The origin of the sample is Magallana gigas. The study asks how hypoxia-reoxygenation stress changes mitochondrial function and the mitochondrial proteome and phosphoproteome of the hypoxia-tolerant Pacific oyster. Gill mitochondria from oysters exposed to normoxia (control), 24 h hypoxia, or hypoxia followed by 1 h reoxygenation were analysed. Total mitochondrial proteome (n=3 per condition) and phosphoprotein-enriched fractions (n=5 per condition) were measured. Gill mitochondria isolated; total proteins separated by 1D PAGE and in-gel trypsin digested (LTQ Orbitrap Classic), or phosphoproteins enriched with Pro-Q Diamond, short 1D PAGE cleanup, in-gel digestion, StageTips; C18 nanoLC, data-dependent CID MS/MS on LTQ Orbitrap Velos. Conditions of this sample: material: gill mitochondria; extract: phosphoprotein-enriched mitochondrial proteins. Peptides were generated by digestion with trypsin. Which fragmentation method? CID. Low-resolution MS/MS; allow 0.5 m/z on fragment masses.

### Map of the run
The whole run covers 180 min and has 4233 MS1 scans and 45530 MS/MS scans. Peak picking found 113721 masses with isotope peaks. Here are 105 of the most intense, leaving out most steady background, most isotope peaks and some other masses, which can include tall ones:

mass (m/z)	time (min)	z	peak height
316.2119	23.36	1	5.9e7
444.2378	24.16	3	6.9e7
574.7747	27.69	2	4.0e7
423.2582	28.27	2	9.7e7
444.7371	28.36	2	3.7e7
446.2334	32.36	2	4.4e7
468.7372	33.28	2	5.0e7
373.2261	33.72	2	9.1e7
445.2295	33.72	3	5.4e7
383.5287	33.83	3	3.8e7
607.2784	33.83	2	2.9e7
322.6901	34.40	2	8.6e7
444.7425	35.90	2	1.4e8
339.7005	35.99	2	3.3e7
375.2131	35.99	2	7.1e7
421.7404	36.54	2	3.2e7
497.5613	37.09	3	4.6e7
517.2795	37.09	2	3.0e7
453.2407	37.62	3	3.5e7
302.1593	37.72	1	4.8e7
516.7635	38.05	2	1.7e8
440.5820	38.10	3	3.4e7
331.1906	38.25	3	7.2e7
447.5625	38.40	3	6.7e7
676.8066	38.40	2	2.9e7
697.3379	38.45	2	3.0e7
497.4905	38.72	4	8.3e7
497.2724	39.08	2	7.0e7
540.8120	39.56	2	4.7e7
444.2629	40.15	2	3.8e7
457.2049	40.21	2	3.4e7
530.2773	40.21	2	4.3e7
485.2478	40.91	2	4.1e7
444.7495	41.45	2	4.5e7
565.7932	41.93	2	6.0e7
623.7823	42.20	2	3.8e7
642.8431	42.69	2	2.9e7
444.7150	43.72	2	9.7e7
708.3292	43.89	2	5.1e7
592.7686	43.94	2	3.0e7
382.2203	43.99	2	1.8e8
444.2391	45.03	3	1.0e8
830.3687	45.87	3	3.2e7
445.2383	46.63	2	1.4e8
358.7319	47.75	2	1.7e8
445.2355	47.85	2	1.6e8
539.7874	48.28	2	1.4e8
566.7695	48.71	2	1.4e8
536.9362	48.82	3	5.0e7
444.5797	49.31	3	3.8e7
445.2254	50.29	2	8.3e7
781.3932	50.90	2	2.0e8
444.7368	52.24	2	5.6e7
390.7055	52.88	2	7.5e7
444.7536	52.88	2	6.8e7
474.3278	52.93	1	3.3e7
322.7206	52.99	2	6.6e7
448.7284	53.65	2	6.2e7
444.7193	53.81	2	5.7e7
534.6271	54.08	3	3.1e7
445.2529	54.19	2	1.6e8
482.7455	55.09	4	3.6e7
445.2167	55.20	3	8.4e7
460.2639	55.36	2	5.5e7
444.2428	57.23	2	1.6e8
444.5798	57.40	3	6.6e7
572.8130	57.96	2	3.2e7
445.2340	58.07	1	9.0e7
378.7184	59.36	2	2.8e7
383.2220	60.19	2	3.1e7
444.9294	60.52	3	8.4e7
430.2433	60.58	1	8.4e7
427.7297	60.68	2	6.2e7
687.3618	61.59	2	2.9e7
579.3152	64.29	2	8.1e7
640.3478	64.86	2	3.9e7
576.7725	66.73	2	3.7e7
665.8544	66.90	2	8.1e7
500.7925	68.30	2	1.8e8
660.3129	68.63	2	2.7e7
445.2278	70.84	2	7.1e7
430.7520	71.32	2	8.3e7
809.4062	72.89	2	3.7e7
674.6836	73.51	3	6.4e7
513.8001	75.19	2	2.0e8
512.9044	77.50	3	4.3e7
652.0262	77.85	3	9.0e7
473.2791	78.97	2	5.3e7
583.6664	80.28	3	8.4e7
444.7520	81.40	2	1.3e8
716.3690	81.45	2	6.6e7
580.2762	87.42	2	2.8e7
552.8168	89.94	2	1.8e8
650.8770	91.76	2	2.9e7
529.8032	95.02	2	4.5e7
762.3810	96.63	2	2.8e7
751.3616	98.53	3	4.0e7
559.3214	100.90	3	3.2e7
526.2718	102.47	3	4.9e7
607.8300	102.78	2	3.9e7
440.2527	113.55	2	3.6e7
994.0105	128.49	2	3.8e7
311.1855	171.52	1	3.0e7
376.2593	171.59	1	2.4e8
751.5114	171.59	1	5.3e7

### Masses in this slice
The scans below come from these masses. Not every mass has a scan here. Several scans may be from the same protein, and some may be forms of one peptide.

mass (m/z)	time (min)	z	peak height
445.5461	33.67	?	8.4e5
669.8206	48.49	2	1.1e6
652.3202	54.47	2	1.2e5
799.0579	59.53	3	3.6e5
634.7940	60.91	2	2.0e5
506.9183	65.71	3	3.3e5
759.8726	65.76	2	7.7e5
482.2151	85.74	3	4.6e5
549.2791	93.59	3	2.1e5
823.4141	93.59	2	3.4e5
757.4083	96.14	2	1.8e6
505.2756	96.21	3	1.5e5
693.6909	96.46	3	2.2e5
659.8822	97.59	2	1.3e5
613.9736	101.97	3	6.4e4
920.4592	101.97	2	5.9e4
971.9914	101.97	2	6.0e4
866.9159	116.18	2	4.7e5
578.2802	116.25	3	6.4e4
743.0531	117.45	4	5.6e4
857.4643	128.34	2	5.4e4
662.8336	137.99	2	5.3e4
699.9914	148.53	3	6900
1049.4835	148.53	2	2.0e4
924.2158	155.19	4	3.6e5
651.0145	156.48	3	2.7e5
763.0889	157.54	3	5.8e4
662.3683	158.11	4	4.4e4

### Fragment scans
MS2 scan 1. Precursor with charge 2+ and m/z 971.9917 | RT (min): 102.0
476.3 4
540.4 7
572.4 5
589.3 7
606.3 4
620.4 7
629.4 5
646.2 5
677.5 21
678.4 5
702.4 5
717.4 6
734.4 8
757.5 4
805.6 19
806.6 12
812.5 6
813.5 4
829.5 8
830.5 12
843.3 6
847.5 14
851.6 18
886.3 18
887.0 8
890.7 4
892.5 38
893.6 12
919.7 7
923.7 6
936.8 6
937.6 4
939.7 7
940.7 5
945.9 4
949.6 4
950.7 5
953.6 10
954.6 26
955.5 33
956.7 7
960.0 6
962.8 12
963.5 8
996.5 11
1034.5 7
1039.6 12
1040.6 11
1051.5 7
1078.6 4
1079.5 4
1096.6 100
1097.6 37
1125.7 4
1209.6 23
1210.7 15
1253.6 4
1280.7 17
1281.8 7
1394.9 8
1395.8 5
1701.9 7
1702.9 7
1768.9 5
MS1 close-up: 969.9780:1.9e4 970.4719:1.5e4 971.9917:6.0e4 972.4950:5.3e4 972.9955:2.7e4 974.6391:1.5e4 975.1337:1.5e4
Best hit: LQSGYNAIGFSQGGQFLR
Conf.: 99%
From: Palmitoyl-protein thioesterase 1 (A0A8W8JR52, Magallana gigas)
Fragment ions:
476.3 4 ?
540.4 7 ?
572.4 5 ?
589.3 7 ?
606.3 4 ?
620.4 7 y5
629.4 5 ?
646.2 5 b6-NH3
677.5 21 y6
678.4 5 y6 13C
702.4 5 ?
717.4 6 b7-NH3
734.4 8 b7
757.5 4 ?
805.6 19 y7
806.6 12 y7 13C
812.5 6 ?
813.5 4 ?
829.5 8 b8-H2O
830.5 12 b8-NH3
843.3 6 ?
847.5 14 b8
851.6 18 y16^2
886.3 18 ?
887.0 8 ?
890.7 4 ?
892.5 38 y8
893.6 12 y8 13C
919.7 7 ?
923.7 6 ?
936.8 6 ?
937.6 4 ?
939.7 7 ?
940.7 5 ?
945.9 4 ?
949.6 4 ?
950.7 5 ?
953.6 10 ?
954.6 26 ?
955.5 33 ?
956.7 7 ?
960.0 6 ?
962.8 12 precursor-H2O^2
963.5 8 ?
996.5 11 ?
1034.5 7 b10-NH3
1039.6 12 y9
1040.6 11 ?
1051.5 7 b10
1078.6 4 y10-H2O
1079.5 4 y10-NH3
1096.6 100 y10
1097.6 37 y10 13C
1125.7 4 ?
1209.6 23 y11
1210.7 15 y11 13C
1253.6 4 ?
1280.7 17 y12
1281.8 7 y12 13C
1394.9 8 y13
1395.8 5 y13 13C
1701.9 7 y16
1702.9 7 y16 13C
1768.9 5 b17

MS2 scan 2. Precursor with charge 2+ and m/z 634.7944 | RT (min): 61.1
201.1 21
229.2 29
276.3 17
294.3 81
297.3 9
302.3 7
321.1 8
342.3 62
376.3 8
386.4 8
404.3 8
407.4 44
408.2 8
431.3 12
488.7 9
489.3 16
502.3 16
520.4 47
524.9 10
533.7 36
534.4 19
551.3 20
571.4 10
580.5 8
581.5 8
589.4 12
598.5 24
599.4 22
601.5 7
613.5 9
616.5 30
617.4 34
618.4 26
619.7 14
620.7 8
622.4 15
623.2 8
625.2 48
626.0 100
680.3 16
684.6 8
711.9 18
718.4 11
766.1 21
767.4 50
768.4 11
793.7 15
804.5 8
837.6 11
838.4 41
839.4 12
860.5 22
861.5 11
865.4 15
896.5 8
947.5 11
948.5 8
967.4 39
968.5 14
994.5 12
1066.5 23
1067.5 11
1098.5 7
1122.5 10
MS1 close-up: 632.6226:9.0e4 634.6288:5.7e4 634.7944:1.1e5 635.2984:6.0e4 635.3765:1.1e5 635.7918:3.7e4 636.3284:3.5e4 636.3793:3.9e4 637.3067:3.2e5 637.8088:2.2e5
Best hit: AMVEASEFEQK
Conf.: 99%
From: Ankyrin repeat and sterile alpha motif domain-containing protein 1B (A0A8W8NG89, Magallana gigas)
Fragment ions:
201.1 21 ?
229.2 29 ?
276.3 17 ?
294.3 81 ?
297.3 9 ?
302.3 7 b3
321.1 8 ?
342.3 62 ?
376.3 8 ?
386.4 8 y3-H2O
404.3 8 y3
407.4 44 ?
408.2 8 ?
431.3 12 b4
488.7 9 ?
489.3 16 ?
502.3 16 b5
520.4 47 ?
524.9 10 ?
533.7 36 y9^2
534.4 19 ?
551.3 20 y4
571.4 10 ?
580.5 8 ?
581.5 8 ?
589.4 12 ?
598.5 24 ?
599.4 22 ?
601.5 7 ?
613.5 9 ?
616.5 30 ?
617.4 34 ?
618.4 26 ?
619.7 14 ?
620.7 8 ?
622.4 15 ?
623.2 8 ?
625.2 48 ?
626.0 100 precursor-H2O^2
680.3 16 y5
684.6 8 ?
711.9 18 ?
718.4 11 b7
766.1 21 ?
767.4 50 y6
768.4 11 y6 13C
793.7 15 ?
804.5 8 ?
837.6 11 ?
838.4 41 y7
839.4 12 y7 13C
860.5 22 ?
861.5 11 ?
865.4 15 b8
896.5 8 ?
947.5 11 ?
948.5 8 ?
967.4 39 y8
968.5 14 y8 13C
994.5 12 b9
1066.5 23 y9
1067.5 11 y9 13C
1098.5 7 ?
1122.5 10 b10

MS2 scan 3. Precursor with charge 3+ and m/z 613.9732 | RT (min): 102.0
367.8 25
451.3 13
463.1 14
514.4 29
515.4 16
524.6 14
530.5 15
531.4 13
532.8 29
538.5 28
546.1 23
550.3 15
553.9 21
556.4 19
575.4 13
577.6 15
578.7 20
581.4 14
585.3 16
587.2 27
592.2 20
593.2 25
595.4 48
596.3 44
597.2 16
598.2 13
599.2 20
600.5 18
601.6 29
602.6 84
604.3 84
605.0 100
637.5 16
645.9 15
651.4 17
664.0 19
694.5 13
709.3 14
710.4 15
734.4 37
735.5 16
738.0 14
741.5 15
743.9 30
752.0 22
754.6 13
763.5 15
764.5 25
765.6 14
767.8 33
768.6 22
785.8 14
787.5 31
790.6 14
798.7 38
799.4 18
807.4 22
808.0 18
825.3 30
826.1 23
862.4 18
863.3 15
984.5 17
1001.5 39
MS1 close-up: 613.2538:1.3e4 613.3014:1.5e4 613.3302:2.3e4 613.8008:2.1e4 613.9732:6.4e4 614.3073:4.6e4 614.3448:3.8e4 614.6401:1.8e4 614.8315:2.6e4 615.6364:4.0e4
Best hit: ILYNFLNNNPSVEM[Oxidation]R
Conf.: 99%
From: 4-hydroxybutyrate coenzyme A transferase (CGI_10021542, K1RBG5, Magallana gigas)
Fragment ions:
367.8 25 ?
451.3 13 y3
463.1 14 ?
514.4 29 ?
515.4 16 ?
524.6 14 ?
530.5 15 ?
531.4 13 ?
532.8 29 ?
538.5 28 ?
546.1 23 ?
550.3 15 y4
553.9 21 b9^2
556.4 19 ?
575.4 13 ?
577.6 15 ?
578.7 20 ?
581.4 14 ?
585.3 16 ?
587.2 27 ?
592.2 20 ?
593.2 25 ?
595.4 48 y10^2
596.3 44 ?
597.2 16 ?
598.2 13 ?
599.2 20 ?
600.5 18 ?
601.6 29 ?
602.6 84 b10^2
604.3 84 ?
605.0 100 ?
637.5 16 ?
645.9 15 b11^2
651.4 17 b5
664.0 19 ?
694.5 13 ?
709.3 14 ?
710.4 15 ?
734.4 37 y6
735.5 16 y6 13C
738.0 14 ?
741.5 15 ?
743.9 30 ?
752.0 22 ?
754.6 13 ?
763.5 15 ?
764.5 25 b6
765.6 14 b6 13C
767.8 33 ?
768.6 22 ?
785.8 14 ?
787.5 31 ?
790.6 14 ?
798.7 38 ?
799.4 18 ?
807.4 22 y13^2
808.0 18 ?
825.3 30 ?
826.1 23 ?
862.4 18 ?
863.3 15 ?
984.5 17 ?
1001.5 39 ?

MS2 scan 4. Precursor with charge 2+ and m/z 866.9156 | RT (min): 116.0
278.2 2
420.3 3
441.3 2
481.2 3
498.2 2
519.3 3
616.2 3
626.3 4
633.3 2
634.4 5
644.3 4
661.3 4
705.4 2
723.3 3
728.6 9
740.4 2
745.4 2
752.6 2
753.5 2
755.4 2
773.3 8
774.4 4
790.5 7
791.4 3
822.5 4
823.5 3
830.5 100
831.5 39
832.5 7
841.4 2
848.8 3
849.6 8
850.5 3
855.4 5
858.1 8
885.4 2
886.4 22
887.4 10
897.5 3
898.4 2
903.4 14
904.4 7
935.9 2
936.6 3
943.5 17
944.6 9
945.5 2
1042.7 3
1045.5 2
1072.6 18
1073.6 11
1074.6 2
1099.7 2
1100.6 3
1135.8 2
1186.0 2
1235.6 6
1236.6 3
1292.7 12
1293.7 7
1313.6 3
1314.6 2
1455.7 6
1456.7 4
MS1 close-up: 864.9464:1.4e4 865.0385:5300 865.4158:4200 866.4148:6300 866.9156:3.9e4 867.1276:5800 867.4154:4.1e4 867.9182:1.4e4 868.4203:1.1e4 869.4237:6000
Best hit: YNYGYEIPVDVLC[Carbamidomethyl]K
Conf.: 99%
From: Proteasome subunit alpha type (A0A8W8I055, Magallana gigas)
Fragment ions:
278.2 2 b2
420.3 3 y3
441.3 2 b3
481.2 3 b4-NH3
498.2 2 b4
519.3 3 y4
616.2 3 y5-H2O
626.3 4 ?
633.3 2 a5
634.4 5 y5
644.3 4 b5-NH3
661.3 4 b5
705.4 2 ?
723.3 3 ?
728.6 9 y12^2
740.4 2 ?
745.4 2 ?
752.6 2 ?
753.5 2 ?
755.4 2 ?
773.3 8 b6-NH3
774.4 4 b6-NH3 13C
790.5 7 b6
791.4 3 b6 13C
822.5 4 ?
823.5 3 ?
830.5 100 y7
831.5 39 y7 13C
832.5 7 ?
841.4 2 ?
848.8 3 ?
849.6 8 ?
850.5 3 ?
855.4 5 ?
858.1 8 precursor-H2O^2
885.4 2 b7-H2O
886.4 22 b7-NH3
887.4 10 b7-NH3 13C
897.5 3 ?
898.4 2 ?
903.4 14 b7
904.4 7 b7 13C
935.9 2 ?
936.6 3 ?
943.5 17 y8
944.6 9 y8 13C
945.5 2 ?
1042.7 3 ?
1045.5 2 ?
1072.6 18 y9
1073.6 11 y9 13C
1074.6 2 ?
1099.7 2 b9
1100.6 3 ?
1135.8 2 ?
1186.0 2 ?
1235.6 6 y10
1236.6 3 y10 13C
1292.7 12 y11
1293.7 7 y11 13C
1313.6 3 b11
1314.6 2 b11 13C
1455.7 6 y12
1456.7 4 y12 13C

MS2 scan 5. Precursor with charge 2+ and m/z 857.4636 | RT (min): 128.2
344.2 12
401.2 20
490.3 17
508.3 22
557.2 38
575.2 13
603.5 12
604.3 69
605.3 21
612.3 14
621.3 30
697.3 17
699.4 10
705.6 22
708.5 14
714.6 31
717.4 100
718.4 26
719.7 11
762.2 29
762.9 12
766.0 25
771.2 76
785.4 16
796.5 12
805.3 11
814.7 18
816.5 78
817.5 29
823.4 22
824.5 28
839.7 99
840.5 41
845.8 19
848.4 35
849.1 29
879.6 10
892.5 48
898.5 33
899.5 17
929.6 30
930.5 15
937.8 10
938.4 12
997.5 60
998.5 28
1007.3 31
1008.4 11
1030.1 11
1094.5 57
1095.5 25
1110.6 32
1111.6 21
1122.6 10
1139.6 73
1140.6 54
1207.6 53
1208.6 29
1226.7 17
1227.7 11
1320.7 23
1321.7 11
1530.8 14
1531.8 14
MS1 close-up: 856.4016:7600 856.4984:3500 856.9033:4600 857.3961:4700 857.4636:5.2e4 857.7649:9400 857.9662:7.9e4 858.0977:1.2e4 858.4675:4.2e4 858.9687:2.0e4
Best hit: [Acetyl]-MIGGSSPIIVLNQNTK
Conf.: 99%
From: T-complex protein 1 subunit gamma (CGI_10004346, K1R466, Magallana gigas)
Fragment ions:
344.2 12 b3
401.2 20 b4
490.3 17 y4
508.3 22 ?
557.2 38 b6-H2O
575.2 13 b6
603.5 12 ?
604.3 69 y5
605.3 21 y5 13C
612.3 14 ?
621.3 30 ?
697.3 17 ?
699.4 10 y6-H2O
705.6 22 ?
708.5 14 ?
714.6 31 y14^2
717.4 100 y6
718.4 26 y6 13C
719.7 11 ?
762.2 29 ?
762.9 12 ?
766.0 25 ?
771.2 76 y15^2
785.4 16 b8
796.5 12 ?
805.3 11 ?
814.7 18 ?
816.5 78 y7
817.5 29 y7 13C
823.4 22 ?
824.5 28 ?
839.7 99 ?
840.5 41 ?
845.8 19 ?
848.4 35 precursor-H2O^2
849.1 29 ?
879.6 10 ?
892.5 48 ?
898.5 33 b9
899.5 17 b9 13C
929.6 30 y8
930.5 15 y8 13C
937.8 10 ?
938.4 12 ?
997.5 60 b10
998.5 28 b10 13C
1007.3 31 ?
1008.4 11 ?
1030.1 11 ?
1094.5 57 ?
1095.5 25 ?
1110.6 32 b11
1111.6 21 b11 13C
1122.6 10 ?
1139.6 73 y10
1140.6 54 y10 13C
1207.6 53 ?
1208.6 29 ?
1226.7 17 y11
1227.7 11 y11 13C
1320.7 23 ?
1321.7 11 ?
1530.8 14 ?
1531.8 14 ?

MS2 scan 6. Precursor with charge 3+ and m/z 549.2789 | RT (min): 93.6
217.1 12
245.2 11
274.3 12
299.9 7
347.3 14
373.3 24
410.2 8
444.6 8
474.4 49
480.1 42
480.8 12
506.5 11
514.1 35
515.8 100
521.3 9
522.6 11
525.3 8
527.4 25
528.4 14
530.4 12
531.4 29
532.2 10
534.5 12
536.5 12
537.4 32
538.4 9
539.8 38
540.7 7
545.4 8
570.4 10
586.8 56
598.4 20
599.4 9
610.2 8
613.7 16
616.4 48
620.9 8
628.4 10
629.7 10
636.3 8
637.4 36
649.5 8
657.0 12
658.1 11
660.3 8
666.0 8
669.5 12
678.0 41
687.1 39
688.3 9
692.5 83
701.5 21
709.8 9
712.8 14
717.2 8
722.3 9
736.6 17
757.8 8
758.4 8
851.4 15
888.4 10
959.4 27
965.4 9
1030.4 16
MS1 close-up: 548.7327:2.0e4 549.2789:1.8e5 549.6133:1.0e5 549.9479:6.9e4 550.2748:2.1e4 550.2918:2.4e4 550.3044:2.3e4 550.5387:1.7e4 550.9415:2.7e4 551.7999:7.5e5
Best hit: IMADDNLDAAAATVVR
Conf.: 99%
From: Succinate--CoA ligase [ADP-forming] subunit beta, mitochondrial (CGI_10016417, K1QCQ5, Magallana gigas)
Fragment ions:
217.1 12 a2
245.2 11 b2
274.3 12 y2
299.9 7 ?
347.3 14 ?
373.3 24 y3
410.2 8 ?
444.6 8 ?
474.4 49 y4
480.1 42 b9^2
480.8 12 ?
506.5 11 ?
514.1 35 ?
515.8 100 b10^2
521.3 9 ?
522.6 11 ?
525.3 8 ?
527.4 25 ?
528.4 14 ?
530.4 12 ?
531.4 29 ?
532.2 10 ?
534.5 12 ?
536.5 12 ?
537.4 32 ?
538.4 9 ?
539.8 38 ?
540.7 7 ?
545.4 8 y5
570.4 10 ?
586.8 56 b12^2
598.4 20 y6-H2O
599.4 9 ?
610.2 8 ?
613.7 16 ?
616.4 48 y6
620.9 8 ?
628.4 10 b13-H2O^2
629.7 10 ?
636.3 8 ?
637.4 36 b13^2
649.5 8 ?
657.0 12 y13-H2O^2
658.1 11 ?
660.3 8 b6
666.0 8 y13^2
669.5 12 ?
678.0 41 b14-H2O^2
687.1 39 b14^2
688.3 9 ?
692.5 83 y14-H2O^2
701.5 21 y14^2
709.8 9 ?
712.8 14 ?
717.2 8 ?
722.3 9 ?
736.6 17 b15^2
757.8 8 y15-H2O^2
758.4 8 y8
851.4 15 ?
888.4 10 b8
959.4 27 b9
965.4 9 ?
1030.4 16 b10

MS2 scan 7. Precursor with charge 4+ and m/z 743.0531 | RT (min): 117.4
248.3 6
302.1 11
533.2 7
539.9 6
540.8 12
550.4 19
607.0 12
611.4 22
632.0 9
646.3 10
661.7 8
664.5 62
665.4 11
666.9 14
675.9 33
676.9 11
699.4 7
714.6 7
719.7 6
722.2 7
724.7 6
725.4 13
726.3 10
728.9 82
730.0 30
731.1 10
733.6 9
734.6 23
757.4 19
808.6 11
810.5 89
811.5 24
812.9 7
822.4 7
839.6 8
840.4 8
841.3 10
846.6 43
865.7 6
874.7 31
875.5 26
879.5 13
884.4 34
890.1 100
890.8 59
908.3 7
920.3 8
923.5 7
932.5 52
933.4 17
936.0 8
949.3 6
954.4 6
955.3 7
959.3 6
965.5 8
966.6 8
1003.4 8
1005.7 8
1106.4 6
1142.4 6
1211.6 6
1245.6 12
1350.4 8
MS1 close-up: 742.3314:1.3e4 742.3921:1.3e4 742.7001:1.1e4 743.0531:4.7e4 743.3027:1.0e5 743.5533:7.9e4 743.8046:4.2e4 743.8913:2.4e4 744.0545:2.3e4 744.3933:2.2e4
Best hit: no confident match

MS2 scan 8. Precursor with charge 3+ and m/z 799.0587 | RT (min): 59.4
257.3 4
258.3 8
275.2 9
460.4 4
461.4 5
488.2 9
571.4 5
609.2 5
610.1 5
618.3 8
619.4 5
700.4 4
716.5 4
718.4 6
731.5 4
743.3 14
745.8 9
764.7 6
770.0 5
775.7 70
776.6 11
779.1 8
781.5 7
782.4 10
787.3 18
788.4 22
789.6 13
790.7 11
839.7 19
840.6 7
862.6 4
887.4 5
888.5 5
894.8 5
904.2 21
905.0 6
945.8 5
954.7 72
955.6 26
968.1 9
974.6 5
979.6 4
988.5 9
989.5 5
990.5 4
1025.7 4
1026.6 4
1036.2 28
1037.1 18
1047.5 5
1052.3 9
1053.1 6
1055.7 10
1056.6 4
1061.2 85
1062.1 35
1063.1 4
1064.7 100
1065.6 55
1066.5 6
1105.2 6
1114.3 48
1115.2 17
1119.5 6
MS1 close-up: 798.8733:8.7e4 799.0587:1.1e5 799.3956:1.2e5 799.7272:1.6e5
Best hit: APVGYTESTGTIVEQSGKEADQK
Conf.: 99%
From: ER membrane protein complex subunit 4 (CGI_10011750, K1PIC5, Magallana gigas)
Fragment ions:
257.3 4 y2-H2O
258.3 8 y2-NH3
275.2 9 y2
460.4 4 ?
461.4 5 y4
488.2 9 b5
571.4 5 b6-H2O
609.2 5 ?
610.1 5 ?
618.3 8 ?
619.4 5 ?
700.4 4 ?
716.5 4 ?
718.4 6 ?
731.5 4 ?
743.3 14 y21^3
745.8 9 y14^2
764.7 6 ?
770.0 5 ?
775.7 70 y7 or y22^3
776.6 11 ?
779.1 8 ?
781.5 7 ?
782.4 10 ?
787.3 18 ?
788.4 22 ?
789.6 13 ?
790.7 11 ?
839.7 19 y16^2 or b17^2
840.6 7 ?
862.6 4 y8
887.4 5 ?
888.5 5 ?
894.8 5 ?
904.2 21 y17^2
905.0 6 ?
945.8 5 ?
954.7 72 y18^2
955.6 26 ?
968.1 9 b19^2
974.6 5 ?
979.6 4 ?
988.5 9 ?
989.5 5 ?
990.5 4 ?
1025.7 4 ?
1026.6 4 ?
1036.2 28 y19^2
1037.1 18 ?
1047.5 5 ?
1052.3 9 b21-H2O^2
1053.1 6 ?
1055.7 10 y20-H2O^2
1056.6 4 ?
1061.2 85 b21^2
1062.1 35 ?
1063.1 4 ?
1064.7 100 y20^2 or b11
1065.6 55 ?
1066.5 6 ?
1105.2 6 ?
1114.3 48 y21^2
1115.2 17 ?
1119.5 6 ?

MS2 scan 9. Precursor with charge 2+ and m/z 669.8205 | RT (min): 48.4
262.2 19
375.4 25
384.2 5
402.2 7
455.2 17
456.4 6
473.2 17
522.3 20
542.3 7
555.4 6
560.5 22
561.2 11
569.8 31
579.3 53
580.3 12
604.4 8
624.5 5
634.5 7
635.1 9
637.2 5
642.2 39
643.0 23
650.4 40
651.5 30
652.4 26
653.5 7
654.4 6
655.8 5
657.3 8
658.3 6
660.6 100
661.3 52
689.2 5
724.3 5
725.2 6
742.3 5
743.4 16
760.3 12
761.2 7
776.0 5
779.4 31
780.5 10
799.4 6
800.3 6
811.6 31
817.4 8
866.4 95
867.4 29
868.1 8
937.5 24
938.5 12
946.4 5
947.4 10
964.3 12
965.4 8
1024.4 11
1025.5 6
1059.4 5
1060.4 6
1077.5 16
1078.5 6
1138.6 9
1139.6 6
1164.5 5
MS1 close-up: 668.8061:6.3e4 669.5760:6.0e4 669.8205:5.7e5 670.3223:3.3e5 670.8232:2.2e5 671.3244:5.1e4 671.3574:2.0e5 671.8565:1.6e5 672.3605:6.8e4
Best hit: AENSASEAGFISR
Conf.: 99%
From: Cytochrome b5 heme-binding domain-containing protein (A0A8W8L5J0, Magallana gigas)
Fragment ions:
262.2 19 y2
375.4 25 y3
384.2 5 b4-H2O
402.2 7 b4
455.2 17 b5-H2O
456.4 6 b5-H2O 13C
473.2 17 b5
522.3 20 y4
542.3 7 b6-H2O
555.4 6 ?
560.5 22 ?
561.2 11 ?
569.8 31 y11^2
579.3 53 y5
580.3 12 y5 13C
604.4 8 ?
624.5 5 ?
634.5 7 y12^2
635.1 9 ?
637.2 5 ?
642.2 39 ?
643.0 23 ?
650.4 40 y6
651.5 30 ?
652.4 26 ?
653.5 7 ?
654.4 6 ?
655.8 5 ?
657.3 8 ?
658.3 6 ?
660.6 100 precursor-H2O^2
661.3 52 ?
689.2 5 b7
724.3 5 ?
725.2 6 ?
742.3 5 b8-H2O
743.4 16 b8-NH3
760.3 12 b8
761.2 7 b8 13C
776.0 5 ?
779.4 31 y7
780.5 10 y7 13C
799.4 6 b9-H2O
800.3 6 ?
811.6 31 ?
817.4 8 b9
866.4 95 y8
867.4 29 y8 13C
868.1 8 ?
937.5 24 y9
938.5 12 y9 13C
946.4 5 b10-H2O
947.4 10 b10-NH3
964.3 12 b10
965.4 8 b10 13C
1024.4 11 y10
1025.5 6 y10 13C
1059.4 5 b11-H2O
1060.4 6 b11-NH3
1077.5 16 b11
1078.5 6 b11 13C
1138.6 9 y11
1139.6 6 y11 13C
1164.5 5 b12

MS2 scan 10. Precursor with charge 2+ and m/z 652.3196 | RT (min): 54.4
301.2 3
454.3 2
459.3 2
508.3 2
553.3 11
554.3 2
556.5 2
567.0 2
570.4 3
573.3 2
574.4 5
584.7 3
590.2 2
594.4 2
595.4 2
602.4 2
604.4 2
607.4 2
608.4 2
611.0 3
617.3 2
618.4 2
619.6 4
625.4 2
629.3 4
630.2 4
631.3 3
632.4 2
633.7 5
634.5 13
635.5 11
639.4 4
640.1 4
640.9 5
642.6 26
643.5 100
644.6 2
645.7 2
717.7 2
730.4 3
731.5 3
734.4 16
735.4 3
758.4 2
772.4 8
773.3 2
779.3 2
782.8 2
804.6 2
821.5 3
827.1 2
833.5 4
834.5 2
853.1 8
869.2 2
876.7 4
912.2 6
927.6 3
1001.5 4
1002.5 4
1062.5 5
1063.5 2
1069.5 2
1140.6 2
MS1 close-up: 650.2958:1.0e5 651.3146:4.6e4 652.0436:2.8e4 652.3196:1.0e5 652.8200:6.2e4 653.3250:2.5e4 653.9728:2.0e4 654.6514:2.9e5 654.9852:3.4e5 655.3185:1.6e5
Best hit: QIDNVC[Carbamidomethyl]DQLAK
Conf.: 99%
From: Palmitoyl-protein thioesterase 1 (A0A8W8JR52, Magallana gigas)
Fragment ions:
301.2 3 ?
454.3 2 b4-NH3
459.3 2 y4
508.3 2 ?
553.3 11 b5-NH3
554.3 2 b5-NH3 13C
556.5 2 ?
567.0 2 ?
570.4 3 b5
573.3 2 ?
574.4 5 y5
584.7 3 ?
590.2 2 ?
594.4 2 ?
595.4 2 ?
602.4 2 ?
604.4 2 ?
607.4 2 ?
608.4 2 ?
611.0 3 ?
617.3 2 ?
618.4 2 ?
619.6 4 ?
625.4 2 ?
629.3 4 ?
630.2 4 ?
631.3 3 ?
632.4 2 ?
633.7 5 ?
634.5 13 ?
635.5 11 ?
639.4 4 ?
640.1 4 ?
640.9 5 ?
642.6 26 ?
643.5 100 precursor-H2O^2
644.6 2 ?
645.7 2 ?
717.7 2 ?
730.4 3 b6
731.5 3 ?
734.4 16 y6
735.4 3 y6 13C
758.4 2 ?
772.4 8 ?
773.3 2 ?
779.3 2 ?
782.8 2 ?
804.6 2 ?
821.5 3 ?
827.1 2 ?
833.5 4 y7
834.5 2 y7 13C
853.1 8 ?
869.2 2 ?
876.7 4 ?
912.2 6 ?
927.6 3 ?
1001.5 4 ?
1002.5 4 ?
1062.5 5 y9
1063.5 2 y9 13C
1069.5 2 b9-NH3
1140.6 2 ?

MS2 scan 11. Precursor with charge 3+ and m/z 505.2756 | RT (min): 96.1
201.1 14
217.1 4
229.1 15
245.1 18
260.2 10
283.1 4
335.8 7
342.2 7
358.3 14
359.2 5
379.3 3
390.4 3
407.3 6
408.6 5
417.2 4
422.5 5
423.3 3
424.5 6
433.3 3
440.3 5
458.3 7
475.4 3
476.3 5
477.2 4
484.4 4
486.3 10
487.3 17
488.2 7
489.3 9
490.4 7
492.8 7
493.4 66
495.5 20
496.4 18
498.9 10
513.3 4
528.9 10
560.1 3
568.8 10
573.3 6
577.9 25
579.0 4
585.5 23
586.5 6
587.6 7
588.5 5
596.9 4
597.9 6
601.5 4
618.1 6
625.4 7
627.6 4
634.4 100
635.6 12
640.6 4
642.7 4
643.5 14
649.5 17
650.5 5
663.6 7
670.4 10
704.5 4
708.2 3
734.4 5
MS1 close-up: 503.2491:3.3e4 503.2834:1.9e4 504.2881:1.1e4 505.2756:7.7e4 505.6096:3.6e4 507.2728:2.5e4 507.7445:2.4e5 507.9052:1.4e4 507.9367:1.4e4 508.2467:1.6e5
Best hit: DLLEQTGSPDVVIK
Conf.: 99%
From: Succinate--CoA ligase [ADP-forming] subunit beta, mitochondrial (CGI_10016417, K1QCQ5, Magallana gigas)
Fragment ions:
201.1 14 a2
217.1 4 ?
229.1 15 b2
245.1 18 ?
260.2 10 y2
283.1 4 ?
335.8 7 ?
342.2 7 ?
358.3 14 ?
359.2 5 ?
379.3 3 ?
390.4 3 ?
407.3 6 ?
408.6 5 ?
417.2 4 ?
422.5 5 ?
423.3 3 ?
424.5 6 ?
433.3 3 ?
440.3 5 ?
458.3 7 ?
475.4 3 ?
476.3 5 ?
477.2 4 ?
484.4 4 ?
486.3 10 ?
487.3 17 ?
488.2 7 ?
489.3 9 ?
490.4 7 ?
492.8 7 ?
493.4 66 ?
495.5 20 ?
496.4 18 ?
498.9 10 ?
513.3 4 ?
528.9 10 b10^2
560.1 3 ?
568.8 10 ?
573.3 6 y5
577.9 25 ?
579.0 4 ?
585.5 23 ?
586.5 6 ?
587.6 7 ?
588.5 5 ?
596.9 4 ?
597.9 6 ?
601.5 4 ?
618.1 6 ?
625.4 7 ?
627.6 4 ?
634.4 100 y12-H2O^2
635.6 12 ?
640.6 4 ?
642.7 4 ?
643.5 14 y12^2
649.5 17 ?
650.5 5 ?
663.6 7 ?
670.4 10 y6
704.5 4 ?
708.2 3 ?
734.4 5 ?

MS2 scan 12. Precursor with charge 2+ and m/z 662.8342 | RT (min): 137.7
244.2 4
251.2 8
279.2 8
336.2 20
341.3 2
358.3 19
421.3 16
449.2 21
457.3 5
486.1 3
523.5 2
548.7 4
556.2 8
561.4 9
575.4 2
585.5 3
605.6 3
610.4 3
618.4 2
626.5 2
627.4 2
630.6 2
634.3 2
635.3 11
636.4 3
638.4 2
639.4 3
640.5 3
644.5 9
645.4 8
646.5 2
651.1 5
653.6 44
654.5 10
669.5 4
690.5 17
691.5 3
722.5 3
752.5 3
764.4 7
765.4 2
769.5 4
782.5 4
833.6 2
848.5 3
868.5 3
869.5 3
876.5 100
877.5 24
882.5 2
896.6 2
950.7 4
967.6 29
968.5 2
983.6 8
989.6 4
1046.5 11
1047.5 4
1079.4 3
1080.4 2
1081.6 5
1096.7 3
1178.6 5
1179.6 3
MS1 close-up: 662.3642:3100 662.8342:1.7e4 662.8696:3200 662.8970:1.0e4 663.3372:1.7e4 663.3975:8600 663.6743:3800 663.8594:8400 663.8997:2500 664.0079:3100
Best hit: DYGIWEPFAVK
Conf.: 99%
From: T-complex protein 1 subunit gamma (CGI_10004346, K1R466, Magallana gigas)
Fragment ions:
244.2 4 ?
251.2 8 a2
279.2 8 b2
336.2 20 b3
341.3 2 ?
358.3 19 ?
421.3 16 a4
449.2 21 b4
457.3 5 ?
486.1 3 ?
523.5 2 ?
548.7 4 ?
556.2 8 ?
561.4 9 y5
575.4 2 ?
585.5 3 ?
605.6 3 ?
610.4 3 ?
618.4 2 ?
626.5 2 ?
627.4 2 ?
630.6 2 ?
634.3 2 ?
635.3 11 b5
636.4 3 b5 13C
638.4 2 ?
639.4 3 ?
640.5 3 ?
644.5 9 ?
645.4 8 ?
646.5 2 ?
651.1 5 ?
653.6 44 precursor-H2O^2
654.5 10 ?
669.5 4 ?
690.5 17 y6
691.5 3 y6 13C
722.5 3 ?
752.5 3 ?
764.4 7 b6
765.4 2 b6 13C
769.5 4 ?
782.5 4 ?
833.6 2 ?
848.5 3 ?
868.5 3 ?
869.5 3 ?
876.5 100 y7
877.5 24 y7 13C
882.5 2 ?
896.6 2 ?
950.7 4 ?
967.6 29 ?
968.5 2 ?
983.6 8 ?
989.6 4 y8
1046.5 11 y9
1047.5 4 y9 13C
1079.4 3 b9
1080.4 2 ?
1081.6 5 ?
1096.7 3 ?
1178.6 5 b10
1179.6 3 b10 13C

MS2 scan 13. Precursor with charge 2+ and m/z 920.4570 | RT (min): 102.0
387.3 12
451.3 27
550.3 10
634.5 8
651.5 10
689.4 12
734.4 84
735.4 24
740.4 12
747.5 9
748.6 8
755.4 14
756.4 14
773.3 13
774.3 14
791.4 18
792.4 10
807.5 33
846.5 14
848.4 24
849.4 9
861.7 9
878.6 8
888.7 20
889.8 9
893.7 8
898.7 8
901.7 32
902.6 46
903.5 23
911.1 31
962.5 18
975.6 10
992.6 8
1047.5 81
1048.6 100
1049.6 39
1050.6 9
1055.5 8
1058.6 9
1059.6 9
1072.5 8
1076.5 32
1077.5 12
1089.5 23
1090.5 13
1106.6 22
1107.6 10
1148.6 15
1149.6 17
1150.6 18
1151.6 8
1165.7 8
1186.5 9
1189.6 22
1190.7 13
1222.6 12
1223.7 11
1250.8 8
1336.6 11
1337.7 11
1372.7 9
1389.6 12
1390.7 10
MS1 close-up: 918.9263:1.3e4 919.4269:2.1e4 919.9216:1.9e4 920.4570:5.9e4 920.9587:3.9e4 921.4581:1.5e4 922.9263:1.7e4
The same neutral mass as scan 3, at another charge and at about the same time. Recurring here: scan 3's b5, y3, y4, y6 and y13^2.
Best hit: ILYNFLNNNPSVEM[Oxidation]R
Conf.: 99%
From: 4-hydroxybutyrate coenzyme A transferase (CGI_10021542, K1RBG5, Magallana gigas)
Fragment ions:
387.3 12 ?
451.3 27 y3
550.3 10 y4
634.5 8 b5-NH3
651.5 10 b5
689.4 12 ?
734.4 84 y6
735.4 24 y6 13C
740.4 12 ?
747.5 9 b6-NH3
748.6 8 ?
755.4 14 ?
756.4 14 ?
773.3 13 ?
774.3 14 ?
791.4 18 ?
792.4 10 ?
807.5 33 y13^2
846.5 14 ?
848.4 24 y7
849.4 9 y7 13C
861.7 9 ?
878.6 8 b7
888.7 20 ?
889.8 9 ?
893.7 8 ?
898.7 8 ?
901.7 32 ?
902.6 46 ?
903.5 23 ?
911.1 31 precursor-H2O^2
962.5 18 y8
975.6 10 b8-NH3
992.6 8 b8
1047.5 81 ?
1048.6 100 ?
1049.6 39 ?
1050.6 9 ?
1055.5 8 ?
1058.6 9 ?
1059.6 9 ?
1072.5 8 ?
1076.5 32 y9
1077.5 12 y9 13C
1089.5 23 b9-NH3
1090.5 13 b9-NH3 13C
1106.6 22 b9
1107.6 10 b9 13C
1148.6 15 ?
1149.6 17 ?
1150.6 18 ?
1151.6 8 ?
1165.7 8 ?
1186.5 9 ?
1189.6 22 y10
1190.7 13 y10 13C
1222.6 12 ?
1223.7 11 ?
1250.8 8 ?
1336.6 11 y11
1337.7 11 y11 13C
1372.7 9 b12-NH3
1389.6 12 ?
1390.7 10 ?

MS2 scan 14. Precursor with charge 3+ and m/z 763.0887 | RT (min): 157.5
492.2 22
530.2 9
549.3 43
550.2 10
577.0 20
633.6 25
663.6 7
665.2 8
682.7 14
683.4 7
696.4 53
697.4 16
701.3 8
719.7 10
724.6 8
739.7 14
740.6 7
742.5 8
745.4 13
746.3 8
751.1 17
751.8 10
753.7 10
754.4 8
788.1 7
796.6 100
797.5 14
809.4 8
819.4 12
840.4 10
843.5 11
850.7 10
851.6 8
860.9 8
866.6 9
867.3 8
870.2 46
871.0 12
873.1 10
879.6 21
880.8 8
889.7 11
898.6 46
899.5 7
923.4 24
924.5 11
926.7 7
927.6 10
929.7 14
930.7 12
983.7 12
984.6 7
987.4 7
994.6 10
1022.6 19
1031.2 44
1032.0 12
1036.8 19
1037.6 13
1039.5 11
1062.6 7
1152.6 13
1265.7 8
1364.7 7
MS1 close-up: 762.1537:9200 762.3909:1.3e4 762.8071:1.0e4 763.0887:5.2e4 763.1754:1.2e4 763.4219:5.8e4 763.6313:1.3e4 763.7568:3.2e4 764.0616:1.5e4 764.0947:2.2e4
Best hit: LITSDPNVQAILVNIFGGIM[Oxidation]R
Conf.: 99%
From: Succinate--CoA ligase [ADP-forming] subunit beta, mitochondrial (CGI_10016417, K1QCQ5, Magallana gigas)
Fragment ions:
492.2 22 y4
530.2 9 b5
549.3 43 y5
550.2 10 y5 13C
577.0 20 b11^2
633.6 25 b12^2
663.6 7 ?
665.2 8 ?
682.7 14 ?
683.4 7 b13^2
696.4 53 y6
697.4 16 y6 13C
701.3 8 ?
719.7 10 ?
724.6 8 y13^2
739.7 14 ?
740.6 7 ?
742.5 8 ?
745.4 13 ?
746.3 8 ?
751.1 17 ?
751.8 10 ?
753.7 10 ?
754.4 8 ?
788.1 7 ?
796.6 100 b15^2
797.5 14 ?
809.4 8 y7
819.4 12 ?
840.4 10 b8
843.5 11 ?
850.7 10 ?
851.6 8 ?
860.9 8 ?
866.6 9 ?
867.3 8 ?
870.2 46 b16^2
871.0 12 ?
873.1 10 ?
879.6 21 y16^2
880.8 8 ?
889.7 11 b17-H2O^2
898.6 46 b17^2
899.5 7 ?
923.4 24 y8
924.5 11 y8 13C
926.7 7 ?
927.6 10 ?
929.7 14 ?
930.7 12 ?
983.7 12 b19^2
984.6 7 ?
987.4 7 ?
994.6 10 ?
1022.6 19 y9
1031.2 44 y19^2
1032.0 12 ?
1036.8 19 ?
1037.6 13 ?
1039.5 11 b10
1062.6 7 ?
1152.6 13 b11
1265.7 8 b12
1364.7 7 b13

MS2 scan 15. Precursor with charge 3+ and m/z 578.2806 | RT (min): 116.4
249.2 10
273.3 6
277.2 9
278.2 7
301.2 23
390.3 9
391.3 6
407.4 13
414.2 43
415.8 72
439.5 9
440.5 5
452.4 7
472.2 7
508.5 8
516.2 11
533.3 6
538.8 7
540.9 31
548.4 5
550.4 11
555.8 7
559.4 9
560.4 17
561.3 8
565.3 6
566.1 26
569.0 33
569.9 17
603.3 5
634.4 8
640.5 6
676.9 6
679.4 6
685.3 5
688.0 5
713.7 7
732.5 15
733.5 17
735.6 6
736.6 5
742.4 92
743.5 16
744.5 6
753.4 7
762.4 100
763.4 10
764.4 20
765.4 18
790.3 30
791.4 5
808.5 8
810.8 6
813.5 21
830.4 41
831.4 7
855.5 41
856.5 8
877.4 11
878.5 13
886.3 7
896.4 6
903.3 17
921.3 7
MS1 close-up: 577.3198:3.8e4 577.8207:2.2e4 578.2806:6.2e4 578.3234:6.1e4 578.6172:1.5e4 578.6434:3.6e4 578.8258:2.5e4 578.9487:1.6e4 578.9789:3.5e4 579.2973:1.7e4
The same neutral mass as scan 4, at another charge and at about the same time. Recurring here: scan 4's b6, b7, y5 and y7.
Best hit: YNYGYEIPVDVLC[Carbamidomethyl]K
Conf.: 90%
From: Proteasome subunit alpha type (A0A8W8I055, Magallana gigas)
Fragment ions:
249.2 10 ?
273.3 6 ?
277.2 9 ?
278.2 7 ?
301.2 23 ?
390.3 9 ?
391.3 6 ?
407.4 13 ?
414.2 43 ?
415.8 72 y7^2
439.5 9 ?
440.5 5 ?
452.4 7 b7^2
472.2 7 y8^2
508.5 8 ?
516.2 11 ?
533.3 6 ?
538.8 7 ?
540.9 31 ?
548.4 5 ?
550.4 11 b9^2
555.8 7 ?
559.4 9 ?
560.4 17 ?
561.3 8 ?
565.3 6 ?
566.1 26 ?
569.0 33 ?
569.9 17 ?
603.3 5 ?
634.4 8 y5
640.5 6 ?
676.9 6 ?
679.4 6 ?
685.3 5 ?
688.0 5 ?
713.7 7 ?
732.5 15 ?
733.5 17 y6
735.6 6 ?
736.6 5 ?
742.4 92 ?
743.5 16 ?
744.5 6 ?
753.4 7 ?
762.4 100 ?
763.4 10 ?
764.4 20 ?
765.4 18 ?
790.3 30 b6
791.4 5 b6 13C
808.5 8 ?
810.8 6 ?
813.5 21 ?
830.4 41 y7
831.4 7 y7 13C
855.5 41 ?
856.5 8 ?
877.4 11 ?
878.5 13 ?
886.3 7 ?
896.4 6 ?
903.3 17 b7
921.3 7 ?

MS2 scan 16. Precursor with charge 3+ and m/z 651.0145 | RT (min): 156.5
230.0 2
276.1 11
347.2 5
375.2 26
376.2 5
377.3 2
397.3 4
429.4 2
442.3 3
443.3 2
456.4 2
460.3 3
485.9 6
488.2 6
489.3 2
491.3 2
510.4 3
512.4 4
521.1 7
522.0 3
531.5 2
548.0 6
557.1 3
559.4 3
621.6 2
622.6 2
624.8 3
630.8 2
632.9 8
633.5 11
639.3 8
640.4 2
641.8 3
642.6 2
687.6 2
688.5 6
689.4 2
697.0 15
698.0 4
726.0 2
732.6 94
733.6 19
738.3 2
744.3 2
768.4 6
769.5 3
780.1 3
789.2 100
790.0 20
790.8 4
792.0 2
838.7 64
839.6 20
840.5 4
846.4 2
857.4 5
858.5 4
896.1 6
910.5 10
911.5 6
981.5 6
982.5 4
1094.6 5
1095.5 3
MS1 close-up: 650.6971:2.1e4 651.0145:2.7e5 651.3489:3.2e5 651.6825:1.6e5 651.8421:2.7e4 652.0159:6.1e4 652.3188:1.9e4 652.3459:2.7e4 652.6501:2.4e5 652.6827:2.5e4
Best hit: C[Carbamidomethyl]DVIAQGIIAAAEELHLK
Conf.: 99%
From: Succinate--CoA ligase [ADP-forming] subunit beta, mitochondrial (CGI_10016417, K1QCQ5, Magallana gigas)
Fragment ions:
230.0 2 ?
276.1 11 b2
347.2 5 a3
375.2 26 b3
376.2 5 b3 13C
377.3 2 ?
397.3 4 y3
429.4 2 ?
442.3 3 ?
443.3 2 ?
456.4 2 ?
460.3 3 ?
485.9 6 ?
488.2 6 b4
489.3 2 b4 13C
491.3 2 y9^2
510.4 3 y4
512.4 4 ?
521.1 7 ?
522.0 3 ?
531.5 2 ?
548.0 6 ?
557.1 3 ?
559.4 3 ?
621.6 2 ?
622.6 2 ?
624.8 3 ?
630.8 2 ?
632.9 8 y12^2
633.5 11 ?
639.3 8 y5
640.4 2 y5 13C
641.8 3 ?
642.6 2 ?
687.6 2 ?
688.5 6 ?
689.4 2 ?
697.0 15 y13^2
698.0 4 ?
726.0 2 ?
732.6 94 y14^2
733.6 19 ?
738.3 2 ?
744.3 2 b7
768.4 6 y6
769.5 3 y6 13C
780.1 3 ?
789.2 100 y15^2
790.0 20 ?
790.8 4 ?
792.0 2 ?
838.7 64 y16^2
839.6 20 ?
840.5 4 ?
846.4 2 ?
857.4 5 b8
858.5 4 ?
896.1 6 y17^2
910.5 10 y8
911.5 6 y8 13C
981.5 6 y9
982.5 4 y9 13C
1094.6 5 ?
1095.5 3 ?

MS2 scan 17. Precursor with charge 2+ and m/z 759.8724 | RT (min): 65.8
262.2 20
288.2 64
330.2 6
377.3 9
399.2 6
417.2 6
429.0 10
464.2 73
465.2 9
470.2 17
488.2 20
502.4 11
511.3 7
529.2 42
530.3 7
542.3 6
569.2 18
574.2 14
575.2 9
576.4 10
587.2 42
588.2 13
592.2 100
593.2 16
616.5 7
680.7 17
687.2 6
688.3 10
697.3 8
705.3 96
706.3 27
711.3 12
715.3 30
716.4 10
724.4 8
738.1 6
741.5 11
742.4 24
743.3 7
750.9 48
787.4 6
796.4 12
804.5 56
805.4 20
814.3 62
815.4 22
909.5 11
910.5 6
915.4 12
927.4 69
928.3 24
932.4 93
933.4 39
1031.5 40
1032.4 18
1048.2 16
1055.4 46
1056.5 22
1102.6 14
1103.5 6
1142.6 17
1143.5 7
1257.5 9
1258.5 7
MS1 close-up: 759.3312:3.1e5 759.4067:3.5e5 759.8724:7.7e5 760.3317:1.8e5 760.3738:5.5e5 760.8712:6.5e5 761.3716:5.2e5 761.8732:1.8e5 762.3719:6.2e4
Best hit: SAEEAVQVIQSDSR
Conf.: 99%
From: 4-hydroxybutyrate coenzyme A transferase (CGI_10021542, K1RBG5, Magallana gigas)
Fragment ions:
262.2 20 y2
288.2 64 b3
330.2 6 ?
377.3 9 y3
399.2 6 b4-H2O
417.2 6 b4
429.0 10 ?
464.2 73 y4
465.2 9 y4 13C
470.2 17 b5-H2O
488.2 20 b5
502.4 11 ?
511.3 7 ?
529.2 42 ?
530.3 7 ?
542.3 6 ?
569.2 18 b6-H2O
574.2 14 y5-H2O
575.2 9 ?
576.4 10 ?
587.2 42 b6
588.2 13 b6 13C
592.2 100 y5
593.2 16 y5 13C
616.5 7 y11^2
680.7 17 y12^2
687.2 6 ?
688.3 10 y6-NH3
697.3 8 b7-H2O
705.3 96 y6
706.3 27 y6 13C
711.3 12 ?
715.3 30 b7
716.4 10 ?
724.4 8 ?
738.1 6 ?
741.5 11 ?
742.4 24 ?
743.3 7 ?
750.9 48 precursor-H2O^2
787.4 6 y7-NH3
796.4 12 b8-H2O
804.5 56 y7
805.4 20 y7 13C
814.3 62 b8
815.4 22 b8 13C
909.5 11 b9-H2O
910.5 6 ?
915.4 12 y8-NH3
927.4 69 b9
928.3 24 b9 13C
932.4 93 y8
933.4 39 y8 13C
1031.5 40 y9
1032.4 18 y9 13C
1048.2 16 ?
1055.4 46 b10
1056.5 22 b10 13C
1102.6 14 y10
1103.5 6 y10 13C
1142.6 17 b11
1143.5 7 b11 13C
1257.5 9 b12
1258.5 7 b12 13C

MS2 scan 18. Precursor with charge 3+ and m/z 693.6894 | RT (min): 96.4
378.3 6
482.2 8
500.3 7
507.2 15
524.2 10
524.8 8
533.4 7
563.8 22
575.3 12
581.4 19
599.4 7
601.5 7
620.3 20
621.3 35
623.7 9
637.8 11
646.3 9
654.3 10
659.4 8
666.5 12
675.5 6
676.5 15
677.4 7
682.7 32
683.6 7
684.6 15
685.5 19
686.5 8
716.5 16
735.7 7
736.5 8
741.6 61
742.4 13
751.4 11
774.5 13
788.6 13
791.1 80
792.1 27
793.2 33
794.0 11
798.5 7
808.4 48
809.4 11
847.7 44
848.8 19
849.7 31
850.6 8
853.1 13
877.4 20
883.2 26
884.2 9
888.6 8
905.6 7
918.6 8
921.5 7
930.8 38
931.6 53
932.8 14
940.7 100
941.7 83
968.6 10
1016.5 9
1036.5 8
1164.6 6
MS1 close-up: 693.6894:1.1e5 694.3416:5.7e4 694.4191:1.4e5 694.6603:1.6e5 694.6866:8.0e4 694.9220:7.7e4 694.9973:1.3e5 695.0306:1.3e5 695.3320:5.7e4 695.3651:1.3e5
Best hit: none found

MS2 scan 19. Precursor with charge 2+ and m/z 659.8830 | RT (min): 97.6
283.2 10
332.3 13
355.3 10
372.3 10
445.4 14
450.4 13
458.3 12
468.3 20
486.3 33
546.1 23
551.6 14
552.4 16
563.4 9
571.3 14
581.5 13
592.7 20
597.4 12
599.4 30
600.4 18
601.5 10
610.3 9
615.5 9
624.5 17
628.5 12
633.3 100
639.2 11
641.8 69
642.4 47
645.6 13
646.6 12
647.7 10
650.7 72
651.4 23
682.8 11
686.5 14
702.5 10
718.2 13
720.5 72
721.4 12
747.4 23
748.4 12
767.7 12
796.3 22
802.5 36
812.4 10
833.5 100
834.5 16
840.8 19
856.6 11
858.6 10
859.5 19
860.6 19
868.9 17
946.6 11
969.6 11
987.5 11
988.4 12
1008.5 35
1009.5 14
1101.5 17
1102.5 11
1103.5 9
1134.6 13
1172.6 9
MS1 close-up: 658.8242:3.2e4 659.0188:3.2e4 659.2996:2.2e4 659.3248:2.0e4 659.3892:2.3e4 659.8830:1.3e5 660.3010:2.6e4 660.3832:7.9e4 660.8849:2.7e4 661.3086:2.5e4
Best hit: LVC[Carbamidomethyl]ISLM[Oxidation]IVVR
Conf.: 60%
Other possibilities: LVC[Carbamidomethyl]ILSM[Oxidation]IVVR (30%)
From: Tetraspanin (A0A8W8HYD0, Magallana gigas), if the peptide is right
Fragment ions, taking the likeliest candidate:
283.2 10 ?
332.3 13 ?
355.3 10 b3-H2O or y3-H2O
372.3 10 ?
445.4 14 ?
450.4 13 ?
458.3 12 a4
468.3 20 b4-H2O or y4-H2O
486.3 33 y4 or b4
546.1 23 ?
551.6 14 ?
552.4 16 ?
563.4 9 ?
571.3 14 ?
581.5 13 ?
592.7 20 ?
597.4 12 ?
599.4 30 ?
600.4 18 ?
601.5 10 ?
610.3 9 ?
615.5 9 ?
624.5 17 ?
628.5 12 ?
633.3 100 y5
639.2 11 ?
641.8 69 ?
642.4 47 ?
645.6 13 ?
646.6 12 ?
647.7 10 ?
650.7 72 precursor-H2O^2
651.4 23 ?
682.8 11 ?
686.5 14 b6
702.5 10 ?
718.2 13 ?
720.5 72 ?
721.4 12 ?
747.4 23 ?
748.4 12 ?
767.7 12 ?
796.3 22 ?
802.5 36 ?
812.4 10 ?
833.5 100 y7
834.5 16 y7 13C
840.8 19 ?
856.6 11 ?
858.6 10 ?
859.5 19 ?
860.6 19 ?
868.9 17 ?
946.6 11 y8 or b8
969.6 11 ?
987.5 11 ?
988.4 12 ?
1008.5 35 ?
1009.5 14 ?
1101.5 17 ?
1102.5 11 ?
1103.5 9 ?
1134.6 13 ?
1172.6 9 ?

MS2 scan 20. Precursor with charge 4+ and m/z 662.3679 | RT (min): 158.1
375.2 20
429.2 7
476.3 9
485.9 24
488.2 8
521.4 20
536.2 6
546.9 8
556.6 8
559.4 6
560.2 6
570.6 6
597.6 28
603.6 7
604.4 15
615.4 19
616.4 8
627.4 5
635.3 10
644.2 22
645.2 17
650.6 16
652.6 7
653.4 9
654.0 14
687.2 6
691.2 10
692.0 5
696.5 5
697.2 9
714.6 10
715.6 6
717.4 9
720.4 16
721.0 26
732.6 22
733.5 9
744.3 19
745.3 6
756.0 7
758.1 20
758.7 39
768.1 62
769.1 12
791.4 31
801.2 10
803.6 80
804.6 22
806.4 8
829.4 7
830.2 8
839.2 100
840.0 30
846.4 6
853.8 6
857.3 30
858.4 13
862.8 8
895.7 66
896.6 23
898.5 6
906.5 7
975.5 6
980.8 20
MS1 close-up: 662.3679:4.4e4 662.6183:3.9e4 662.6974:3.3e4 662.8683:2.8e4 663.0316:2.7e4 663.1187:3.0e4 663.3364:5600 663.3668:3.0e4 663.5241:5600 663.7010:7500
Compared with scan 16, this peptide measures about 695.42 Da heavier. Shared peaks include scan 16's b3, b4, b7 and b8. Shifted by that mass, divided by the ion's charge: scan 16's y9^2 to 839.2 (y15^2 here), y12^2 to 980.8 (y18^2 here).
Best hit: C[Carbamidomethyl]DVIAQGIIAAAEELHLKVPIMVR
Conf.: 99%
From: Succinate--CoA ligase [ADP-forming] subunit beta, mitochondrial (CGI_10016417, K1QCQ5, Magallana gigas)
Fragment ions:
375.2 20 b3
429.2 7 ?
476.3 9 ?
485.9 24 ?
488.2 8 b4
521.4 20 ?
536.2 6 ?
546.9 8 y9^2
556.6 8 ?
559.4 6 b5
560.2 6 ?
570.6 6 ?
597.6 28 ?
603.6 7 ?
604.4 15 ?
615.4 19 y5
616.4 8 y5 13C
627.4 5 ?
635.3 10 y17^3
644.2 22 ?
645.2 17 ?
650.6 16 ?
652.6 7 ?
653.4 9 ?
654.0 14 ?
687.2 6 b6
691.2 10 ?
692.0 5 ?
696.5 5 y6-H2O
697.2 9 ?
714.6 10 y6 or y20-H2O^3
715.6 6 ?
717.4 9 ?
720.4 16 ?
721.0 26 ?
732.6 22 y12^2
733.5 9 ?
744.3 19 b7
745.3 6 b7 13C
756.0 7 ?
758.1 20 ?
758.7 39 ?
768.1 62 y13^2
769.1 12 ?
791.4 31 y22^3
801.2 10 ?
803.6 80 y14^2
804.6 22 ?
806.4 8 ?
829.4 7 ?
830.2 8 ?
839.2 100 y15^2
840.0 30 ?
846.4 6 b16^2
853.8 6 ?
857.3 30 b8
858.4 13 b8 13C
862.8 8 ?
895.7 66 y16^2
896.6 23 ?
898.5 6 ?
906.5 7 ?
975.5 6 ?
980.8 20 y18^2

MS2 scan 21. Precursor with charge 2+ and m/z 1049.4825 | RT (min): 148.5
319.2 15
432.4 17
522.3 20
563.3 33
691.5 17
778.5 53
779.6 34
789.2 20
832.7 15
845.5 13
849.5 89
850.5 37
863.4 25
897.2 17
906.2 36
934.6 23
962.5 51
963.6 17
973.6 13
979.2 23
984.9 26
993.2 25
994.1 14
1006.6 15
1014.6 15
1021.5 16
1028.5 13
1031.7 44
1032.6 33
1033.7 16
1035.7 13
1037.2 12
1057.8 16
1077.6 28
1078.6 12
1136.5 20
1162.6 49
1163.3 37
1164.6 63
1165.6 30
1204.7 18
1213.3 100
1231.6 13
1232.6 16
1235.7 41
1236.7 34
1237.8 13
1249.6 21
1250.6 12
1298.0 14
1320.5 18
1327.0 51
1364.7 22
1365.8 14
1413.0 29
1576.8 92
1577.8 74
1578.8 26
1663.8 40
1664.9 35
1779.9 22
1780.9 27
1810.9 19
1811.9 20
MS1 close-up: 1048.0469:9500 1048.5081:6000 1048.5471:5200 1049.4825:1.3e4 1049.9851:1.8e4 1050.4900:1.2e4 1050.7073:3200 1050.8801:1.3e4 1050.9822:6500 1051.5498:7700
Best hit: IC[Propionamide]FSPDEASDIASQMIGSR
Conf.: 90%
From: Succinate--CoA ligase [ADP-forming] subunit beta, mitochondrial (CGI_10016417, K1QCQ5, Magallana gigas)
Fragment ions:
319.2 15 y3
432.4 17 y4
522.3 20 b4
563.3 33 y5
691.5 17 y6
778.5 53 y7
779.6 34 y7 13C
789.2 20 y15^2
832.7 15 y16^2
845.5 13 b7-H2O
849.5 89 y8
850.5 37 y8 13C
863.4 25 b7
897.2 17 y17-H2O^2
906.2 36 y17^2
934.6 23 b8
962.5 51 y9
963.6 17 y9 13C
973.6 13 ?
979.2 23 ?
984.9 26 ?
993.2 25 y18^2
994.1 14 ?
1006.6 15 ?
1014.6 15 ?
1021.5 16 b9
1028.5 13 ?
1031.7 44 ?
1032.6 33 ?
1033.7 16 ?
1035.7 13 ?
1037.2 12 ?
1057.8 16 ?
1077.6 28 y10
1078.6 12 y10 13C
1136.5 20 b10
1162.6 49 ?
1163.3 37 ?
1164.6 63 y11
1165.6 30 y11 13C
1204.7 18 ?
1213.3 100 ?
1231.6 13 b11-H2O
1232.6 16 ?
1235.7 41 y12
1236.7 34 y12 13C
1237.8 13 ?
1249.6 21 b11
1250.6 12 b11 13C
1298.0 14 ?
1320.5 18 b12
1327.0 51 ?
1364.7 22 y13
1365.8 14 y13 13C
1413.0 29 ?
1576.8 92 y15
1577.8 74 y15 13C
1578.8 26 ?
1663.8 40 y16
1664.9 35 y16 13C
1779.9 22 b16
1780.9 27 b16 13C
1810.9 19 y17
1811.9 20 y17 13C

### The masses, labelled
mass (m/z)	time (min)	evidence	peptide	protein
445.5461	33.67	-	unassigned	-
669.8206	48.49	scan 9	AENSASEAGFISR	Cytochrome b5 heme-binding domain-containing protein (A0A8W8L5J0)
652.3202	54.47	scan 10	QIDNVC[Carbamidomethyl]DQLAK	Palmitoyl-protein thioesterase 1 (A0A8W8JR52)
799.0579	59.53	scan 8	APVGYTESTGTIVEQSGKEADQK	ER membrane protein complex subunit 4 (K1PIC5)
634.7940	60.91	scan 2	AMVEASEFEQK	Ankyrin repeat and sterile alpha motif domain-containing protein 1B (A0A8W8NG89)
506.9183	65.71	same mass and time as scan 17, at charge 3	SAEEAVQVIQSDSR	4-hydroxybutyrate coenzyme A transferase (K1RBG5)
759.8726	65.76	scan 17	SAEEAVQVIQSDSR	4-hydroxybutyrate coenzyme A transferase (K1RBG5)
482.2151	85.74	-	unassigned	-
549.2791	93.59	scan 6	IMADDNLDAAAATVVR	Succinate--CoA ligase [ADP-forming] subunit beta, mitochondrial (K1QCQ5)
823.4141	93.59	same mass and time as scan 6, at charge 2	IMADDNLDAAAATVVR	Succinate--CoA ligase [ADP-forming] subunit beta, mitochondrial (K1QCQ5)
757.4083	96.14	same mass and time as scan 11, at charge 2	DLLEQTGSPDVVIK	Succinate--CoA ligase [ADP-forming] subunit beta, mitochondrial (K1QCQ5)
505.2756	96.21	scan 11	DLLEQTGSPDVVIK	Succinate--CoA ligase [ADP-forming] subunit beta, mitochondrial (K1QCQ5)
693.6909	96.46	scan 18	unassigned	-
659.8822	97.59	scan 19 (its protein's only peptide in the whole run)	LVC[Carbamidomethyl]ISLM[Oxidation]IVVR (uncertain)	Tetraspanin (A0A8W8HYD0), if the peptide is right (rests on one peptide)
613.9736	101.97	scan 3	ILYNFLNNNPSVEM[Oxidation]R	4-hydroxybutyrate coenzyme A transferase (K1RBG5)
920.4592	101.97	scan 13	ILYNFLNNNPSVEM[Oxidation]R	4-hydroxybutyrate coenzyme A transferase (K1RBG5)
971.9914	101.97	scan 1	LQSGYNAIGFSQGGQFLR	Palmitoyl-protein thioesterase 1 (A0A8W8JR52)
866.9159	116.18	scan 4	YNYGYEIPVDVLC[Carbamidomethyl]K	Proteasome subunit alpha type (A0A8W8I055)
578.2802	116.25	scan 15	YNYGYEIPVDVLC[Carbamidomethyl]K	Proteasome subunit alpha type (A0A8W8I055)
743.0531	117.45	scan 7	unassigned	-
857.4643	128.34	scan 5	[Acetyl]-MIGGSSPIIVLNQNTK	T-complex protein 1 subunit gamma (K1R466)
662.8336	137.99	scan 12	DYGIWEPFAVK	T-complex protein 1 subunit gamma (K1R466)
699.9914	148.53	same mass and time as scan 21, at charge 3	IC[Propionamide]FSPDEASDIASQMIGSR	Succinate--CoA ligase [ADP-forming] subunit beta, mitochondrial (K1QCQ5)
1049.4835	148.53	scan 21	IC[Propionamide]FSPDEASDIASQMIGSR	Succinate--CoA ligase [ADP-forming] subunit beta, mitochondrial (K1QCQ5)
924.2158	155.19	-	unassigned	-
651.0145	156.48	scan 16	C[Carbamidomethyl]DVIAQGIIAAAEELHLK	Succinate--CoA ligase [ADP-forming] subunit beta, mitochondrial (K1QCQ5)
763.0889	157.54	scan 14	LITSDPNVQAILVNIFGGIM[Oxidation]R	Succinate--CoA ligase [ADP-forming] subunit beta, mitochondrial (K1QCQ5)
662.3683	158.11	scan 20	C[Carbamidomethyl]DVIAQGIIAAAEELHLKVPIMVR	Succinate--CoA ligase [ADP-forming] subunit beta, mitochondrial (K1QCQ5)

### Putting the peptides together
- Scans 1 and 10: 2 peptides of Palmitoyl-protein thioesterase 1 (A0A8W8JR52, Magallana gigas). These scans cover residues 80-90 and 94-111 of its 297 residues.
- Scans 3, 13 and 17: 2 peptides of 4-hydroxybutyrate coenzyme A transferase (CGI_10021542, K1RBG5, Magallana gigas). These scans cover residues 43-56 and 308-322 of its 469 residues.
- Scans 5 and 12: 2 peptides of T-complex protein 1 subunit gamma (CGI_10004346, K1R466, Magallana gigas). These scans cover residues 1-16 and 519-529 of its 580 residues.
- Scans 6, 11, 14, 16, 20 and 21: 6 peptides of Succinate--CoA ligase [ADP-forming] subunit beta, mitochondrial (CGI_10016417, K1QCQ5, Magallana gigas). These scans cover residues 74-87, 110-128, 352-396 and 416-431 of its 452 residues.